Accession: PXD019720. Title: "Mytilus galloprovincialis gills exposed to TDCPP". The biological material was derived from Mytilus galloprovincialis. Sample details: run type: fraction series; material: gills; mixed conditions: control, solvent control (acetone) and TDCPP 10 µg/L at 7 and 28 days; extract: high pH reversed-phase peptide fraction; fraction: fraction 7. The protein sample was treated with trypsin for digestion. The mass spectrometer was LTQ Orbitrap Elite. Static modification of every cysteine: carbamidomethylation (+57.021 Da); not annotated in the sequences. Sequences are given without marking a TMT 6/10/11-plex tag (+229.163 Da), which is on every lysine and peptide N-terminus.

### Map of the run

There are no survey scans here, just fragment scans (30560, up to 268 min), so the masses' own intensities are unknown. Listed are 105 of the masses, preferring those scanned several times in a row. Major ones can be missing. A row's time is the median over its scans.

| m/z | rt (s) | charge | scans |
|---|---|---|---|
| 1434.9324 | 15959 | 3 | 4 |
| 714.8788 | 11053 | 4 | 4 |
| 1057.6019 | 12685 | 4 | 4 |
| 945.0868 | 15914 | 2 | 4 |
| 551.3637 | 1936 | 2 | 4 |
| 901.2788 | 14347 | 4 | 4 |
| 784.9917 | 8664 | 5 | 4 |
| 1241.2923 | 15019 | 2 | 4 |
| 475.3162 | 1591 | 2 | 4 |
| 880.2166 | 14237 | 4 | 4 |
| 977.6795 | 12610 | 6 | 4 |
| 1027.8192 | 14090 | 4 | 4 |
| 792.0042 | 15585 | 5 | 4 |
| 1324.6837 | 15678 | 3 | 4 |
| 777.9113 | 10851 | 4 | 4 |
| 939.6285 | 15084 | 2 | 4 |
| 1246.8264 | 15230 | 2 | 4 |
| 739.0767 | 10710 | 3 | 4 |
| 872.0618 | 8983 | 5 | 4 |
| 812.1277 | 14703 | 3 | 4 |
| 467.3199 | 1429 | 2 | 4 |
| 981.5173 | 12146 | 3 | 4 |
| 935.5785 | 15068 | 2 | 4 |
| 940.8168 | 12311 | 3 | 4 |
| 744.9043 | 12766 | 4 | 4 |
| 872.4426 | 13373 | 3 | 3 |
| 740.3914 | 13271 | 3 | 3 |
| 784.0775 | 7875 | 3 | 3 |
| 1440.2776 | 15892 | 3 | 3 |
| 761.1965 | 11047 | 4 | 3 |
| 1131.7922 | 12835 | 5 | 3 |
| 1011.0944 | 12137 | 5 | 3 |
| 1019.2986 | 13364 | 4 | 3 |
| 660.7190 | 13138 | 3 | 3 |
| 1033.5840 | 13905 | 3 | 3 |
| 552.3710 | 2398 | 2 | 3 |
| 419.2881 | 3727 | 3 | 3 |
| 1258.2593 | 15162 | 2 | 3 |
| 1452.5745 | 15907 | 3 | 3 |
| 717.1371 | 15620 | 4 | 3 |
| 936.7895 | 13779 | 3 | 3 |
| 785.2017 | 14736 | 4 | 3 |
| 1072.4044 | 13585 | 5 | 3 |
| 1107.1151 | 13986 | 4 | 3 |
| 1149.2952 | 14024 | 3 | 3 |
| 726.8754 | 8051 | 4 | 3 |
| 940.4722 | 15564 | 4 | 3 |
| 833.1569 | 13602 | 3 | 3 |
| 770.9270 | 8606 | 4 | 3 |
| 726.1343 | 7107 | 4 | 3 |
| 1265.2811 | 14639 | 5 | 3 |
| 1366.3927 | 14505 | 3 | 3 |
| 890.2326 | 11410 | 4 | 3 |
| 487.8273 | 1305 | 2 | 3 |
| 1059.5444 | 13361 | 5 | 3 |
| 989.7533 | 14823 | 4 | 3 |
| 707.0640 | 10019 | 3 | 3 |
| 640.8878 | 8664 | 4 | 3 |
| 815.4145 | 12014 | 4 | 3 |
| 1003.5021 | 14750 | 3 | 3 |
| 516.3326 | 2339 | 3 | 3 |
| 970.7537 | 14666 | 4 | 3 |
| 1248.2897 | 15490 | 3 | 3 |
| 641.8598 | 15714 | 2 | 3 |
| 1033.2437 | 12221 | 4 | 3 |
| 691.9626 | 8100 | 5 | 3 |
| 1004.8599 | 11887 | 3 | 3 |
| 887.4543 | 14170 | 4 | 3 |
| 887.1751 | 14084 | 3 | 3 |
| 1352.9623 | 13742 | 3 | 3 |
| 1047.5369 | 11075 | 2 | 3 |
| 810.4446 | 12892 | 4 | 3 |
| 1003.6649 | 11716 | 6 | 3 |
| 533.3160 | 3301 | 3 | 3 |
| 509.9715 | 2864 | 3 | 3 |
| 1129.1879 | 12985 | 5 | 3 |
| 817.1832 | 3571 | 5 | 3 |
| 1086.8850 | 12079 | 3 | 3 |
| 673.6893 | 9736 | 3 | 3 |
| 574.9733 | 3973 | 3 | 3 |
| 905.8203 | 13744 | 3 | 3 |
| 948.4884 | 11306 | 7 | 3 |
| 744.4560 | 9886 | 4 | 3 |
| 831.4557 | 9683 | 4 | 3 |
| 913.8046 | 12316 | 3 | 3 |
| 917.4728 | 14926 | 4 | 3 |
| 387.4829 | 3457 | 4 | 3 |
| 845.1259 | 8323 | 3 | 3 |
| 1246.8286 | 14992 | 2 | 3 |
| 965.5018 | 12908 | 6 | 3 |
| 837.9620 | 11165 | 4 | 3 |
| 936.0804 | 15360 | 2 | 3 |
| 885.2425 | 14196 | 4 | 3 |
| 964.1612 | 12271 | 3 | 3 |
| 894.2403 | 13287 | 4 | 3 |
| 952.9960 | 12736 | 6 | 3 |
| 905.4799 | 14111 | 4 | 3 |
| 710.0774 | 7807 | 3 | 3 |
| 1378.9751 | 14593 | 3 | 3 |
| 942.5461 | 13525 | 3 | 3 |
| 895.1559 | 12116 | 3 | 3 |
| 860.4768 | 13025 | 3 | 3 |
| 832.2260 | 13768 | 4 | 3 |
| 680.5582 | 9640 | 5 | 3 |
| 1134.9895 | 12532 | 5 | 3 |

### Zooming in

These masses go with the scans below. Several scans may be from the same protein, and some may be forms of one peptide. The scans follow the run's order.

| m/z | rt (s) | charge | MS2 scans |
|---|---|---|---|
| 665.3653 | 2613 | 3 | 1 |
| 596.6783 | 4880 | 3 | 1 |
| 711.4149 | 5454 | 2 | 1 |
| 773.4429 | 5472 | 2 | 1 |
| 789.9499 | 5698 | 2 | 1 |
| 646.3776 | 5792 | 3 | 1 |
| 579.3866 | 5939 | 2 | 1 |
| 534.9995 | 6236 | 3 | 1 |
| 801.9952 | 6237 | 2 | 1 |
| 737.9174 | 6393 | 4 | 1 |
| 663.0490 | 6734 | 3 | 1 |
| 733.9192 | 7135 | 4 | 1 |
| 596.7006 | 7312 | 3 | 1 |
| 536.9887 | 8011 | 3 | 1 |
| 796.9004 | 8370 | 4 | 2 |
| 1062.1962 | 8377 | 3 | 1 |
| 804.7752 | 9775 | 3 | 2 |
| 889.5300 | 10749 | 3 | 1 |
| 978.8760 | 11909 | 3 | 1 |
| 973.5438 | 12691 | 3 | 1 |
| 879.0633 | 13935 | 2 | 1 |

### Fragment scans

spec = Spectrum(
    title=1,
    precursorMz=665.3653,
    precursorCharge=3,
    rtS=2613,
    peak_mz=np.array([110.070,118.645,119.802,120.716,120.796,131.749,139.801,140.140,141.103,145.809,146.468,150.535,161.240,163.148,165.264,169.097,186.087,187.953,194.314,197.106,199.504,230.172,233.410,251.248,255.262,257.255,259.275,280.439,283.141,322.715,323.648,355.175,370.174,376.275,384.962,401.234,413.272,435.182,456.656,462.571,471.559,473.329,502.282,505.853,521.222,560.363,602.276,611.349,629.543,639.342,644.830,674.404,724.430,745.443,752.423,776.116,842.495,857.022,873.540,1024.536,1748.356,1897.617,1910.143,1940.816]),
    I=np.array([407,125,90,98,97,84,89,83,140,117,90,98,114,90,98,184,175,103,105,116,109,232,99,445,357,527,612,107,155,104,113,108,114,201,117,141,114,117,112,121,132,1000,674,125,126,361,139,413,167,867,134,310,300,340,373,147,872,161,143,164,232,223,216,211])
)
Top candidate: GNTHLSQGQPANSPK - 99%
Assigned peaks: y1 (376.275) | y2 (473.329) | y3 (560.363) | y4 (674.404) | y5 (745.443) | y6 (842.495) | b2 (401.234) | b3 (502.282) | b4 (639.342) | b5 (752.423) | b8 (1024.536) | a4 (611.349) | a5 (724.430) | internal GQP (283.141) | internal PANS (370.174) | immonium H (110.070) | intact tag (230.172)

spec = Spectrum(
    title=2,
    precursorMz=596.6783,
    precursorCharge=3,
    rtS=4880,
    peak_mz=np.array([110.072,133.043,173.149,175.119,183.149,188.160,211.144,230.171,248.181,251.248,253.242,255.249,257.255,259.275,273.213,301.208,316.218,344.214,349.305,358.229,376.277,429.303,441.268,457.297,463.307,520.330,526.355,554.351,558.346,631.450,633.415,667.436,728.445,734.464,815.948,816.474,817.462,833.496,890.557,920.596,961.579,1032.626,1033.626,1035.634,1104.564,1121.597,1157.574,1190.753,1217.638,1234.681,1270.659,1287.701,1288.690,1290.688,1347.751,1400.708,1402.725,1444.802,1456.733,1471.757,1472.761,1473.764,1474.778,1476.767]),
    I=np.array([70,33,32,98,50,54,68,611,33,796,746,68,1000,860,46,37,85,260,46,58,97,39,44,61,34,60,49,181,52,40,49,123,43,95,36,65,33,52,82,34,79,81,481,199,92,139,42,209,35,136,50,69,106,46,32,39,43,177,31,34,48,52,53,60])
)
Top candidate: NPLICQSDVKR - 99%
Assigned peaks: y1 (175.119) | y3 (631.450) | y5 (833.496) | y7 (1121.597) | y8 (1234.681) | y9 (1347.751) | y10 (1444.802) | b1 (344.214) | b2 (441.268) | b3 (554.351) | b4 (667.436) | b8 (1157.574) | y5-NH3 (816.474) | y7-NH3 (1104.564) | y8-NH3 (1217.638) | a1 (316.218) | a3 (526.355) | immonium C(cam) (133.043) | intact tag (230.171)

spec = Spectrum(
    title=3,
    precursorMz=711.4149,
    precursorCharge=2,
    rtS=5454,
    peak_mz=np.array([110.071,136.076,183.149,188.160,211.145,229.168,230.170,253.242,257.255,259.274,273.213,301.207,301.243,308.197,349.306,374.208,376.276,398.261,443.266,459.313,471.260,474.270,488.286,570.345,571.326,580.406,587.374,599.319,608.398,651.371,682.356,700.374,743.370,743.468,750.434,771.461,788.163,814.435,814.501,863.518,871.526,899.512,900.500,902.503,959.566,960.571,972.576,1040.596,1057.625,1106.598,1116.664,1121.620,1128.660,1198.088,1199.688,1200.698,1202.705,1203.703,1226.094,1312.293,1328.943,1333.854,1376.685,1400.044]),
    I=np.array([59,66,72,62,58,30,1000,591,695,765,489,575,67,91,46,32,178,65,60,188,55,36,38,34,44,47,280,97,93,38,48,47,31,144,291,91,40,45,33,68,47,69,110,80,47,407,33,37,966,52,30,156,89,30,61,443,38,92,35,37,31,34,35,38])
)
Top candidate: APPLYQM[+15.9949]K - 99%
Assigned peaks: y1 (376.276) | y3 (651.371) | y4 (814.435) | y7 (1121.620) | b1 (301.207) | b2 (398.261) | b4 (608.398) | b5 (771.461) | b6 (899.512) | y2-CH4SO (459.313) | y3-CH4SO (587.374) | y4-CH4SO (750.434) | y5-CH4SO (863.518) | y6-CH4SO (960.571) | y7-CH4SO (1057.625) | a1 (273.213) | a4 (580.406) | a5 (743.468) | a6 (871.526) | immonium Y (136.076) | intact tag (230.170)

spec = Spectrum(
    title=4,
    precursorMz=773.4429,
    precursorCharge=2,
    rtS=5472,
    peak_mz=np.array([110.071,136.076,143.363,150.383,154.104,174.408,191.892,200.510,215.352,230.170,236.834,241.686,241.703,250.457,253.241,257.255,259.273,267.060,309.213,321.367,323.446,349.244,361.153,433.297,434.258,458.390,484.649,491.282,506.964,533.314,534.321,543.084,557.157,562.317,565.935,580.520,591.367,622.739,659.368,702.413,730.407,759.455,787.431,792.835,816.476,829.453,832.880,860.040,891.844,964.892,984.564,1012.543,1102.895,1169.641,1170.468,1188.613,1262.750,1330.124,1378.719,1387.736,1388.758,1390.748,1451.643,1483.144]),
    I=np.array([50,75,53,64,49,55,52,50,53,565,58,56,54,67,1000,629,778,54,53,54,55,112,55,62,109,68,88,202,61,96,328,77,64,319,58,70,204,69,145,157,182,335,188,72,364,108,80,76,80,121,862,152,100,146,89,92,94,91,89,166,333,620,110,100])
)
Top candidate: FGGAPAGPAGTGK - 99%
Assigned peaks: y2 (433.297) | y4 (591.367) | y6 (759.455) | y7 (816.476) | y9 (984.564) | y12 (1169.641) | b2 (434.258) | b3 (491.282) | b4 (562.317) | b5 (659.368) | b6 (730.407) | b7 (787.431) | b10 (1012.543) | a1 (349.244) | a4 (534.321) | a6 (702.413) | intact tag (230.170)

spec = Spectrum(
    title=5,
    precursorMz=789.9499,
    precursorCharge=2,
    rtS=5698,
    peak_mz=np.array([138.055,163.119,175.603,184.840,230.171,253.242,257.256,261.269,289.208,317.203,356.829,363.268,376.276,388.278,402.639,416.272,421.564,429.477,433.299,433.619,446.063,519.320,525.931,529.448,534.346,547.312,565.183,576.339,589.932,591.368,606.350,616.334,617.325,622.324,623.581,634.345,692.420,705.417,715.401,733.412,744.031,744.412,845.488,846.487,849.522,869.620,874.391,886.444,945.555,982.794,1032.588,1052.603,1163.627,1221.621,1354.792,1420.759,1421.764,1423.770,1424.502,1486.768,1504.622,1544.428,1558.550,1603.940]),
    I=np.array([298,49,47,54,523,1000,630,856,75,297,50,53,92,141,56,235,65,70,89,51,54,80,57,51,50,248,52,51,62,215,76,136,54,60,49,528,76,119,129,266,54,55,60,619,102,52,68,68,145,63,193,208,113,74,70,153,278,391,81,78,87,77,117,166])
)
Top candidate: SVMSVGPTGTGK - 99%
Assigned peaks: y1 (376.276) | y2 (433.299) | y3 (534.346) | y4 (591.368) | y5 (692.420) | y7 (846.487) | y8 (945.555) | y9 (1032.588) | y10 (1163.627) | b1 (317.203) | b2 (416.272) | b3 (547.312) | b4 (634.345) | b5 (733.412) | b4-H2O (616.334) | b5-H2O (715.401) | a1 (289.208) | a2 (388.278) | a3 (519.320) | a4 (606.350) | a5 (705.417) | intact tag (230.171)

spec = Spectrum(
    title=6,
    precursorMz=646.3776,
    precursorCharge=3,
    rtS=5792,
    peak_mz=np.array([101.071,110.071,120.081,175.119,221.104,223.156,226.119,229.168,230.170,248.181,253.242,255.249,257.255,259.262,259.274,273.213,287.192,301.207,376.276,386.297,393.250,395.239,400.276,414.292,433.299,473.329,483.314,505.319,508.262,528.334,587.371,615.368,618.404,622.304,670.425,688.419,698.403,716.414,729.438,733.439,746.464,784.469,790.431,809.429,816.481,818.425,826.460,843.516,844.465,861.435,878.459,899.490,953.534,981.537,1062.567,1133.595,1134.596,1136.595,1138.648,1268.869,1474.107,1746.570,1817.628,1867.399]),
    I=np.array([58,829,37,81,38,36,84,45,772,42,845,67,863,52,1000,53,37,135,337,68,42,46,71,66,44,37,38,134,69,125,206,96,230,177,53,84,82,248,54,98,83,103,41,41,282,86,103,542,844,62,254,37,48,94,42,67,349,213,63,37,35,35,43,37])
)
Top candidate: GIQSTQHIPQLEK - 99%
Assigned peaks: y1 (376.276) | y2 (505.319) | y3 (618.404) | y4 (746.464) | y5 (843.516) | b1 (287.192) | b2 (400.276) | b3 (528.334) | b4 (615.368) | b5 (716.414) | b7 (981.537) | y4-NH3 (729.438) | b5-H2O (698.403) | b6-H2O (826.460) | a4 (587.371) | a5 (688.419) | a7 (953.534) | immonium Q (101.071) | immonium H (110.071) | intact tag (230.170)
Probable co-eluting peptide: YDNPVLVSR (2+), giving y1 (175.119) | b2 (508.262) | b3 (622.304) | y6 (670.425) | y7 (784.469) | b5 (818.425) | y8 (899.490)

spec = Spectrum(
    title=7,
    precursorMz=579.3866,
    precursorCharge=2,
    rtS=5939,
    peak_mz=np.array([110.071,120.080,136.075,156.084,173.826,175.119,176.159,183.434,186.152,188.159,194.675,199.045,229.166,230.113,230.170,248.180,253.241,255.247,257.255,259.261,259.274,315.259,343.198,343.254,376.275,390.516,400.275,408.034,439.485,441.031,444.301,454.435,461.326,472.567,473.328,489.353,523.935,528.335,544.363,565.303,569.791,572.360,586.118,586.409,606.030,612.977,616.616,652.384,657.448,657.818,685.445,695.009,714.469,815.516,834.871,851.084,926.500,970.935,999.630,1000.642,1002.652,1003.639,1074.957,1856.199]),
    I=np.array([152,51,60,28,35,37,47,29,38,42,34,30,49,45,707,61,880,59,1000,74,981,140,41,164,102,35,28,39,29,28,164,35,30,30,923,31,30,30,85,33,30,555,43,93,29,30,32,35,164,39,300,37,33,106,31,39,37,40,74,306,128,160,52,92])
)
Top candidate: ITGALPK - 90%
Assigned peaks: y1 (376.275) | y2 (473.328) | y3 (586.409) | y4 (657.448) | y5 (714.469) | y6 (815.516) | b1 (343.254) | b2 (444.301) | b4 (572.360) | b5 (685.445) | a1 (315.259) | a4 (544.363) | internal TGA (230.113) | internal TGAL (343.198) | intact tag (230.170)

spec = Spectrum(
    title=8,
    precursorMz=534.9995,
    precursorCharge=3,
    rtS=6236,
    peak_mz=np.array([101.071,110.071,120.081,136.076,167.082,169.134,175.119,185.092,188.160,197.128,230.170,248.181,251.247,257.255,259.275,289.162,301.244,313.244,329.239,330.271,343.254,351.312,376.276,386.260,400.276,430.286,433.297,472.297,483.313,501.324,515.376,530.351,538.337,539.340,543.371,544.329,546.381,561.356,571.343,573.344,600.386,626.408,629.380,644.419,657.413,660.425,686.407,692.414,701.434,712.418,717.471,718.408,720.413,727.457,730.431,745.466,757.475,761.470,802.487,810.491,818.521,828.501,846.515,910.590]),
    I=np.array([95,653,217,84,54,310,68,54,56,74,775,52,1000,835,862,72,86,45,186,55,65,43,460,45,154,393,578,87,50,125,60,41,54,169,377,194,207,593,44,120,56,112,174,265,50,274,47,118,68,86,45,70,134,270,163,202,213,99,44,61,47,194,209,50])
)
Top candidate: VTITTTPVQGK - 99%
Assigned peaks: y1 (376.276) | y2 (433.297) | y3 (561.356) | y4 (660.425) | y5 (757.475) | b1 (329.239) | b2 (430.286) | b3 (543.371) | b4 (644.419) | b5 (745.466) | b6 (846.515) | y3-NH3 (544.329) | b4-H2O (626.408) | b5-H2O (727.457) | b6-H2O (828.501) | a1 (301.244) | a3 (515.376) | a5 (717.471) | a6 (818.521) | immonium Q (101.071) | intact tag (230.170)

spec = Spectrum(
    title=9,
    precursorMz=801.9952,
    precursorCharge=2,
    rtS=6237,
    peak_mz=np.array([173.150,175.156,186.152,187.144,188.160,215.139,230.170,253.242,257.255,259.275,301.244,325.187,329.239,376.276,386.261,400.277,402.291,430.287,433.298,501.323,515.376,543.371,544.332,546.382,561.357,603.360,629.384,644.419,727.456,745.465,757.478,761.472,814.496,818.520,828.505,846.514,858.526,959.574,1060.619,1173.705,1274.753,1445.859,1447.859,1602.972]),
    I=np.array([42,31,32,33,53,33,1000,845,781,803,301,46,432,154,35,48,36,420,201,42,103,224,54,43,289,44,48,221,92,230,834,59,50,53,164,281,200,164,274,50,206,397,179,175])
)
Same neutral mass as scan 8, at another charge and at about the same time. Recurring here: that scan's b3, b4, b5, b6, y1, y2, y3 and y5.
Top candidate: VTITTTPVQGK - 99%
Assigned peaks: y1 (376.276) | y2 (433.298) | y3 (561.357) | y5 (757.478) | y6 (858.526) | y7 (959.574) | y8 (1060.619) | y9 (1173.705) | y10 (1274.753) | b1 (329.239) | b2 (430.287) | b3 (543.371) | b4 (644.419) | b5 (745.465) | b6 (846.514) | y3-NH3 (544.332) | b5-H2O (727.456) | b6-H2O (828.505) | a1 (301.244) | a2 (402.291) | a3 (515.376) | a6 (818.520) | internal TI-CO (187.144) | internal TI (215.139) | internal PVQ (325.187) | intact tag (230.170)

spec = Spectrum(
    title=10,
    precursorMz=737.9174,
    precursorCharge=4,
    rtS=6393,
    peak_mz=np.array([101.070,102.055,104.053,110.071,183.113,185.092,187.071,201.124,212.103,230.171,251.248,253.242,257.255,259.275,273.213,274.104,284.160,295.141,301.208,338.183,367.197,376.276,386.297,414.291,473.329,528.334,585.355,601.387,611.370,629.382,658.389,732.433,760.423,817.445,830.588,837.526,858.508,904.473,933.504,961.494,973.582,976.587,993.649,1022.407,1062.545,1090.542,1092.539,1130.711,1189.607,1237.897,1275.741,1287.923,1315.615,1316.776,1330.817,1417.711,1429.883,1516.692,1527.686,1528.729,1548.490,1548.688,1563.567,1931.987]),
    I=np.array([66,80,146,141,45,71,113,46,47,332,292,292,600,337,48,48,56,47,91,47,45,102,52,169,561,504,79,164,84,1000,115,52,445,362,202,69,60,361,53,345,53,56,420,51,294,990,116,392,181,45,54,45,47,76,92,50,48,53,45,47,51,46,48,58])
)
Top candidate: AINTMGSGEVQTTVTVHYKPK - 99%
Assigned peaks: y1 (376.276) | y2 (473.329) | y3 (830.588) | y4 (993.649) | y5 (1130.711) | y7 (1330.817) | y8 (1429.883) | b1 (301.208) | b2 (414.291) | b3 (528.334) | b4 (629.382) | b5 (760.423) | b6 (817.445) | b7 (904.473) | b8 (961.494) | b9 (1090.542) | b10 (1189.607) | b4-H2O (611.370) | a1 (273.213) | a2 (386.297) | a4 (601.387) | a8 (933.504) | a9 (1062.545) | internal TV-H2O (183.113) | internal GE (187.071) | internal TV (201.124) | internal SGE (274.104) | internal TVH (338.183) | internal HYK (658.389) | immonium Q (101.070) | immonium E (102.055) | immonium M (104.053) | immonium H (110.071) | intact tag (230.171)

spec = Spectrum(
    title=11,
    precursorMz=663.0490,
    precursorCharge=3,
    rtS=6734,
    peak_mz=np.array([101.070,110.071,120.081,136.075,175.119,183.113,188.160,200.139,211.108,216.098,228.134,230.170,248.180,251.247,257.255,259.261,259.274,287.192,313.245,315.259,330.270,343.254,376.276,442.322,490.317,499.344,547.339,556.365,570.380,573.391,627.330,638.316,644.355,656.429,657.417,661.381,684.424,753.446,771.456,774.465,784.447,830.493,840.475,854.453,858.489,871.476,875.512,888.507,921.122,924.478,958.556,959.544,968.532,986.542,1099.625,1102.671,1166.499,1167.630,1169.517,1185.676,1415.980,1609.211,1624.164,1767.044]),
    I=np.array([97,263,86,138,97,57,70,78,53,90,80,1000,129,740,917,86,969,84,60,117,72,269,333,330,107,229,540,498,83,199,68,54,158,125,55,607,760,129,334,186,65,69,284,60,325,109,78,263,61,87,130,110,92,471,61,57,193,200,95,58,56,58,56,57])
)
Top candidate: IVGGQSSQLNLNGNK - 99%
Assigned peaks: y1 (376.276) | y2 (490.317) | y3 (547.339) | y4 (661.381) | y5 (774.465) | y6 (888.507) | b1 (343.254) | b2 (442.322) | b3 (499.344) | b4 (556.365) | b5 (684.424) | b6 (771.456) | b7 (858.489) | b8 (986.542) | b9 (1099.625) | y4-NH3 (644.355) | y6-NH3 (871.476) | b6-H2O (753.446) | b7-H2O (840.475) | b8-H2O (968.532) | a1 (315.259) | a5 (656.429) | a7 (830.493) | a8 (958.556) | internal LN-CO (200.139) | internal QS (216.098) | internal LN (228.134) | immonium Q (101.070) | intact tag (230.170)

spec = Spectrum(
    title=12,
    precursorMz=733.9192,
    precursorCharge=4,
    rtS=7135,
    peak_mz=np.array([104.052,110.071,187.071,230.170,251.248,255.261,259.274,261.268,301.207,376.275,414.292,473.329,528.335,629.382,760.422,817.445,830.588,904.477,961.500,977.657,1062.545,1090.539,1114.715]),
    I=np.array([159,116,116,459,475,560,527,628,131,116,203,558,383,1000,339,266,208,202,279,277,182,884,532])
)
Top candidate: AINTMGSGEVQTTVTVHFKPK - 99%
Assigned peaks: y1 (376.275) | y2 (473.329) | y3 (830.588) | y4 (977.657) | y5 (1114.715) | b1 (301.207) | b2 (414.292) | b3 (528.335) | b4 (629.382) | b5 (760.422) | b6 (817.445) | b7 (904.477) | b8 (961.500) | b9 (1090.539) | a9 (1062.545) | internal GE (187.071) | immonium M (104.052) | immonium H (110.071) | intact tag (230.170)

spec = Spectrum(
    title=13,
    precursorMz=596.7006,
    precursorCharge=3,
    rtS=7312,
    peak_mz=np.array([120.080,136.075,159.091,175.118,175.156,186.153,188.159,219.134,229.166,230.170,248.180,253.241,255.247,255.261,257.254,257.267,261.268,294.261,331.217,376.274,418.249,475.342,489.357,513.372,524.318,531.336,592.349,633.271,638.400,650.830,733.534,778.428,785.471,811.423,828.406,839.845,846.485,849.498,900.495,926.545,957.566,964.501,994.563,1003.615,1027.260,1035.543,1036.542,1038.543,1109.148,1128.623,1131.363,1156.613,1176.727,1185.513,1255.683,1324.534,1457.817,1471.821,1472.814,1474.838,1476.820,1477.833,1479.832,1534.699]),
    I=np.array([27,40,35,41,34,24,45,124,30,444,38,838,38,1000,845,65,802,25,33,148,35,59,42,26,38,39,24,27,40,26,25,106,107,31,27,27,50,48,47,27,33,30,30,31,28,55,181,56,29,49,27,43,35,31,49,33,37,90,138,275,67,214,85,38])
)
Top candidate: TSLKDFYVK - 90%
Assigned peaks: y1 (376.274) | y2 (475.342) | y3 (638.400) | y4 (785.471) | y5 (900.495) | b1 (331.217) | b2 (418.249) | b3 (531.336) | b5 (1003.615) | immonium F (120.080) | immonium Y (136.075) | intact tag (230.170)

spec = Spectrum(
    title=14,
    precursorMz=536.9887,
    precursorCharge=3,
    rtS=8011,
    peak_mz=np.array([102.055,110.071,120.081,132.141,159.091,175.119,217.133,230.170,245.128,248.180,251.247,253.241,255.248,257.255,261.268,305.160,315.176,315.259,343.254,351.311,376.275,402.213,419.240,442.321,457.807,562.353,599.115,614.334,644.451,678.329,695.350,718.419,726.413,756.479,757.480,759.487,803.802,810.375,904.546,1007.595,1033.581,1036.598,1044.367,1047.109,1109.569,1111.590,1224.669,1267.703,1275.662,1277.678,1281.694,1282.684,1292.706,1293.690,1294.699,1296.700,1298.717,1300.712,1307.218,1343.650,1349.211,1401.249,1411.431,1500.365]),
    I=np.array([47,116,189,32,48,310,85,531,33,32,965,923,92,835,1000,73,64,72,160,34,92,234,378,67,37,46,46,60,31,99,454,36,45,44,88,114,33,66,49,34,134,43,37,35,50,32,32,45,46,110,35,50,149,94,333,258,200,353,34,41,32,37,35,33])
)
Top candidate: LVKDFEPFR - 99%
Assigned peaks: y1 (175.119) | y3 (419.240) | y5 (695.350) | y6 (810.375) | b1 (343.254) | b2 (442.321) | b4^2 (457.807) | y2-NH3 (305.160) | y3-NH3 (402.213) | y5-NH3 (678.329) | a1 (315.259) | immonium E (102.055) | immonium F (120.081) | intact tag (230.170)

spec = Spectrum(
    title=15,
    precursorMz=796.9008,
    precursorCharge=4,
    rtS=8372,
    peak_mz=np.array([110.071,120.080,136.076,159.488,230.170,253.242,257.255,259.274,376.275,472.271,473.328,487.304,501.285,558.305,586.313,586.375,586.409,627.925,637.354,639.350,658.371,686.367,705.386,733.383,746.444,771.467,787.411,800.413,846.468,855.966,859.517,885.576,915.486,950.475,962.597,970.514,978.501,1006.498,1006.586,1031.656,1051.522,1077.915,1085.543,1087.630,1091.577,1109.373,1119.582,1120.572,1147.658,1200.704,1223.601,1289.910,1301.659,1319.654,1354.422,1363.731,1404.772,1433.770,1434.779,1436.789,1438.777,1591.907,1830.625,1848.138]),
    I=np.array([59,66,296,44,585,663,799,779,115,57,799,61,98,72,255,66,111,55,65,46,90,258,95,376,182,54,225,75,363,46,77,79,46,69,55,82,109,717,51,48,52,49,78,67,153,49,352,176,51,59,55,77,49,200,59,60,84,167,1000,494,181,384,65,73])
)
Top candidate: VGDGQTYTVQNSVWTPHDGLYTCK - 90%
Assigned peaks: y1 (376.275) | y3 (637.354) | y4 (800.413) | y6 (970.514) | y7 (1085.543) | y9 (1319.654) | b3 (501.285) | b4 (558.305) | b5 (686.367) | b6 (787.411) | b7 (950.475) | b8 (1051.522) | a5 (658.371) | immonium H (110.071) | immonium Y (136.076) | intact tag (230.170)
Probable co-eluting peptide: GGGANFLCLPK (2+), giving b4 (472.271) | y2 (473.328) | b5 (586.313) | y3 (586.409) | b6 (733.383) | y4 (746.444) | b7 (846.468) | b8 (1006.498) | y6 (1006.586) | b9 (1119.582)

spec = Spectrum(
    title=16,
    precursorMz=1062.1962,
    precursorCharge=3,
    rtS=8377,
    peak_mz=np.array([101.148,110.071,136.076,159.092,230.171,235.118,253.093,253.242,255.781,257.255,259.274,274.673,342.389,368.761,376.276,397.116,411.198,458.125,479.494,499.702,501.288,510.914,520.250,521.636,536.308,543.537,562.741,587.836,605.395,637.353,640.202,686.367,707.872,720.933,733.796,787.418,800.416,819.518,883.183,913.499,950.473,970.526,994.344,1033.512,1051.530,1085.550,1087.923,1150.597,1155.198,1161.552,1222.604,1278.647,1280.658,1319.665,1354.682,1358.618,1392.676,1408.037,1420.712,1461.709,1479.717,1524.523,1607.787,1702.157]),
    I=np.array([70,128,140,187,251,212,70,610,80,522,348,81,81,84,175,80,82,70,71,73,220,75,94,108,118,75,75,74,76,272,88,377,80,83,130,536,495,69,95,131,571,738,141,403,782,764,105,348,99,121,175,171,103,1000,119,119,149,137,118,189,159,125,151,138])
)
The same neutral mass as scan 15, at another charge and at about the same time. Shared peaks include scan 15's b7, b8, y1, y3, y4, y6, y7 and y9.
Top candidate: VGDGQTYTVQNSVWTPHDGLYTCK - 99%
Assigned peaks: y1 (376.276) | y2 (536.308) | y3 (637.353) | y4 (800.416) | y5 (913.499) | y6 (970.526) | y7 (1085.550) | y8 (1222.604) | y9 (1319.665) | y10 (1420.712) | b3 (501.288) | b5 (686.367) | b6 (787.418) | b7 (950.473) | b8 (1051.530) | b9 (1150.597) | b10 (1278.647) | b11 (1392.676) | b12 (1479.717) | b8-H2O (1033.512) | b12-H2O (1461.709) | internal PH (235.118) | internal HD (253.093) | internal PHDGL (520.250) | immonium H (110.071) | immonium Y (136.076) | immonium W (159.092) | intact tag (230.171)

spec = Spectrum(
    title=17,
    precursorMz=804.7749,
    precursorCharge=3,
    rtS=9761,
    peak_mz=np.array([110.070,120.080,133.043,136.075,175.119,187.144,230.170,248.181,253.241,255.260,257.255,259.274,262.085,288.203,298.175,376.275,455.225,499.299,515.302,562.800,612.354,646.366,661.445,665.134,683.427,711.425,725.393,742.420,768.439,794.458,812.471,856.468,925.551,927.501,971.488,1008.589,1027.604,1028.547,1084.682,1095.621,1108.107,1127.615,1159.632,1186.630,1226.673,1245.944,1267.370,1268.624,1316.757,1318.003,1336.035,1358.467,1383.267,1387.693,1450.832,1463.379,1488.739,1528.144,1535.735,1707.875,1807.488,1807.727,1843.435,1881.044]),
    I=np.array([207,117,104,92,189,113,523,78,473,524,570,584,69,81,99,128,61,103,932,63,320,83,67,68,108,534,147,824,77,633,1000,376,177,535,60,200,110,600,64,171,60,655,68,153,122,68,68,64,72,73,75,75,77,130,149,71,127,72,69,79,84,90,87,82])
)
Top candidate: LGDPVTITCVVTANPGATQIR - 99%
Assigned peaks: y1 (175.119) | y2 (288.203) | y7 (742.420) | y8 (856.468) | y9 (927.501) | y10 (1028.547) | y11 (1127.615) | y12 (1226.673) | b3 (515.302) | b4 (612.354) | b5 (711.425) | b6 (812.471) | b7 (925.551) | b9 (1186.630) | y4-H2O (499.299) | y7-NH3 (725.393) | b6-H2O (794.458) | b8-H2O (1008.589) | a5 (683.427) | internal TC (262.085) | internal PVT (298.175) | internal PGATQ (455.225) | immonium C(cam) (133.043) | intact tag (230.170)

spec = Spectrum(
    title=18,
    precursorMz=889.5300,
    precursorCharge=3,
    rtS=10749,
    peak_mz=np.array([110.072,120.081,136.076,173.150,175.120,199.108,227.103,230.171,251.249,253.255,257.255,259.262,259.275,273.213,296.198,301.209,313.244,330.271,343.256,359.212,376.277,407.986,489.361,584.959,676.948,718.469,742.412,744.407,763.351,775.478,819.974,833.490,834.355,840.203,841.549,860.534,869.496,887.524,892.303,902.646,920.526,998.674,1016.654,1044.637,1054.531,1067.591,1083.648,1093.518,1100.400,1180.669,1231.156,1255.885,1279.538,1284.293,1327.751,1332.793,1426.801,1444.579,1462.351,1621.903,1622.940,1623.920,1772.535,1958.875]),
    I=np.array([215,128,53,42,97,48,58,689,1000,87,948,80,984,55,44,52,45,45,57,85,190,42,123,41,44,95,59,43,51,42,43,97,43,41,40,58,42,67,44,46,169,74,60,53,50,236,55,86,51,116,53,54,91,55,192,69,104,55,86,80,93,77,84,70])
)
Top candidate: AGLESKPVVFLFSDTQIK - 99%
Assigned peaks: y1 (376.277) | y2 (489.361) | y4 (718.469) | y5 (833.490) | y6 (920.526) | y7 (1067.591) | y8 (1180.669) | y9 (1327.751) | y10 (1426.801) | y12 (1622.940) | b1 (301.209) | b6 (1044.637) | a1 (273.213) | a6 (1016.654) | internal PVV (296.198) | immonium F (120.081) | intact tag (230.171)

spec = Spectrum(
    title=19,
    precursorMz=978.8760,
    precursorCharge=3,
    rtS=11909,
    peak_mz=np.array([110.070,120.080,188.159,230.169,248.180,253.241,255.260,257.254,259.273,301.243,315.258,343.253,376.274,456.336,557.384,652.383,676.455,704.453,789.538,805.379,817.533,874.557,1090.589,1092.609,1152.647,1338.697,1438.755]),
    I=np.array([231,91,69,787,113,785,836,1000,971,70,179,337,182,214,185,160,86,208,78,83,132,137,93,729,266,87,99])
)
Top candidate: LLTFLGYDGEM[+15.9949]KPETIFEK - 99%
Assigned peaks: y1 (376.274) | y3 (652.383) | y7 (1092.609) | b1 (343.253) | b2 (456.336) | b3 (557.384) | b4 (704.453) | b5 (817.533) | b6 (874.557) | b8 (1152.647) | b10 (1338.697) | a1 (315.258) | a4 (676.455) | a5 (789.538) | immonium F (120.080) | intact tag (230.169)

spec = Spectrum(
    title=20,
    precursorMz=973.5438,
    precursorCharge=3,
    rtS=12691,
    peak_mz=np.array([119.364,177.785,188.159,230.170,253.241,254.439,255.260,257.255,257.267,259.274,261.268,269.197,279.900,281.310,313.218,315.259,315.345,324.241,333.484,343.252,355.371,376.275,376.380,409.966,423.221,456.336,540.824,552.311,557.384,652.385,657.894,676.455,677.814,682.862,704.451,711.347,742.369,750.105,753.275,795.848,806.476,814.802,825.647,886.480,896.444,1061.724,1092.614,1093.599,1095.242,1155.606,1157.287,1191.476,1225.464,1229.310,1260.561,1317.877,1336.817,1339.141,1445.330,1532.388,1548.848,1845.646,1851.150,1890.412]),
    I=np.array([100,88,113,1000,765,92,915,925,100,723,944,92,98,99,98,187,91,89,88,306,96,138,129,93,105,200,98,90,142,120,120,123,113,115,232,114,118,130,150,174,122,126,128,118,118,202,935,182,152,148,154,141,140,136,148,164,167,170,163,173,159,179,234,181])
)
Against scan 19, the neutral mass is about 16.00 Da lighter. Shared peaks include that scan's b1, b2, b3, b4, y1, y3 and y7.
Top candidate: LLTFLGYDGEMKPETIFEK - 90%
Assigned peaks: y1 (376.275) | y3 (652.385) | y7 (1092.614) | b1 (343.252) | b2 (456.336) | b3 (557.384) | b4 (704.451) | a1 (315.259) | a4 (676.455) | intact tag (230.170)

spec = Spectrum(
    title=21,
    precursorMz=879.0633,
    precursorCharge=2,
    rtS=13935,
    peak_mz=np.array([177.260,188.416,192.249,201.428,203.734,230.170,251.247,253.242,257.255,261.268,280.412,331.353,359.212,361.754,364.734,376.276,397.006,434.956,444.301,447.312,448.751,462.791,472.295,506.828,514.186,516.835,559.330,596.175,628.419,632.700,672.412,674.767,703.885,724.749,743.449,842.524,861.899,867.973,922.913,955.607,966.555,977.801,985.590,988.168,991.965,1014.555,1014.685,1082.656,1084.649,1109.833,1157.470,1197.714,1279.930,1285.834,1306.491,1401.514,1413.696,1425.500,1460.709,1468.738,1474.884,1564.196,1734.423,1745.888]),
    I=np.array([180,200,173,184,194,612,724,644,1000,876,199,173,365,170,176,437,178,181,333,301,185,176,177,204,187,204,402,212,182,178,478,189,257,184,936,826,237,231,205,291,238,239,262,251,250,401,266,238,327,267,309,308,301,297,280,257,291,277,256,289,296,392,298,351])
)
Top candidate: ELSLAVLELLAK - 99%
Assigned peaks: y1 (376.276) | y2 (447.312) | y7 (1014.685) | y10 (1285.834) | b1 (359.212) | b2 (472.295) | b3 (559.330) | b4 (672.412) | b5 (743.449) | b6 (842.524) | b7 (955.607) | b8 (1084.649) | b9 (1197.714) | a2 (444.301) | intact tag (230.170)

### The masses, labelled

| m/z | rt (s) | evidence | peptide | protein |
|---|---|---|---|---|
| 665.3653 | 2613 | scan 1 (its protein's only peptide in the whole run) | GNTHLSQGQPANSPK | Neurofibromin 1 (A0A8B6CAP8) (rests on one peptide) |
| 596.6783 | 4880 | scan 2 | NPLICQSDVKR | Uncharacterized protein (A0A3L5TSG4) |
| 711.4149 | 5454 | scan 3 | APPLYQM[+15.9949]K | 60S ribosomal protein L18a (A0A8B6F3Z0) |
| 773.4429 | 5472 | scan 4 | FGGAPAGPAGTGK | Dynein heavy chain, axonemal (A0A8B6GFB5) |
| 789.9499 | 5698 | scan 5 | SVMSVGPTGTGK | Dynein heavy chain, axonemal (A0A8B6GFB5) |
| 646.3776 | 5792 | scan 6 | GIQSTQHIPQLEK | Dynein heavy chain, axonemal (A0A8B6GFB5) |
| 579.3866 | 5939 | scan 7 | ITGALPK | a variant or close relative of Hemicentin (A0A8B6GHQ6) |
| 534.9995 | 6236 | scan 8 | VTITTTPVQGK | Hemicentin (A0A8B6GHQ6) |
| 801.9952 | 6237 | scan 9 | VTITTTPVQGK | Hemicentin (A0A8B6GHQ6) |
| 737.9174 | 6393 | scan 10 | AINTMGSGEVQTTVTVHYKPK | a variant or close relative of Hemicentin (A0A8B6GHQ6) |
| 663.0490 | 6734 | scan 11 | IVGGQSSQLNLNGNK | Hemicentin (A0A8B6GHQ6) |
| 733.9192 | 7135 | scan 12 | AINTMGSGEVQTTVTVHFKPK | Hemicentin (A0A8B6GHQ6) |
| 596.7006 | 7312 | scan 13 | TSLKDFYVK | Uncharacterized protein (A0A3L5TSG4) |
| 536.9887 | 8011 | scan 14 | LVKDFEPFR | Dynein heavy chain, axonemal (A0A8B6GFB5) |
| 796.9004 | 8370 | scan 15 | VGDGQTYTVQNSVWTPHDGLYTCK | Hemicentin (A0A8B6GHQ6) |
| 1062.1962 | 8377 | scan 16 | VGDGQTYTVQNSVWTPHDGLYTCK | Hemicentin (A0A8B6GHQ6) |
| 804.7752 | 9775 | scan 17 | LGDPVTITCVVTANPGATQIR | Hemicentin (A0A8B6GHQ6) |
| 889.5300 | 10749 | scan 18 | AGLESKPVVFLFSDTQIK | Dynein heavy chain, axonemal (A0A8B6GFB5) |
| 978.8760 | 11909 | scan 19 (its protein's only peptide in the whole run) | LLTFLGYDGEM[+15.9949]KPETIFEK | Calmodulin (A0A8B6HRY0) (rests on one peptide) |
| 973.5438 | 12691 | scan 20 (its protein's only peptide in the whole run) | LLTFLGYDGEMKPETIFEK | Calmodulin (A0A8B6HRY0) (rests on one peptide) |
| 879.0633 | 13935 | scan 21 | ELSLAVLELLAK | Dynein heavy chain, axonemal (A0A8B6GFB5) |

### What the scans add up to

- Scans 2 and 13: 2 peptides of Uncharacterized protein (AM593_03328, A0A3L5TSG4). These scans cover residues 34-44 and 86-94 of its 246 residues.
- Scans 4, 5, 6, 14, 18 and 21: 6 peptides of Dynein heavy chain, axonemal (MGAL_10B021049, A0A8B6GFB5). These scans cover residues 635-647, 768-779, 961-969, 1519-1531, 2188-2199 and 2584-2601 of its 3088 residues.
- Scans 7, 8, 9, 10, 11, 12, 15, 16 and 17: 7 peptides of Hemicentin (MGAL_10B052986, A0A8B6GHQ6) or of its close relatives.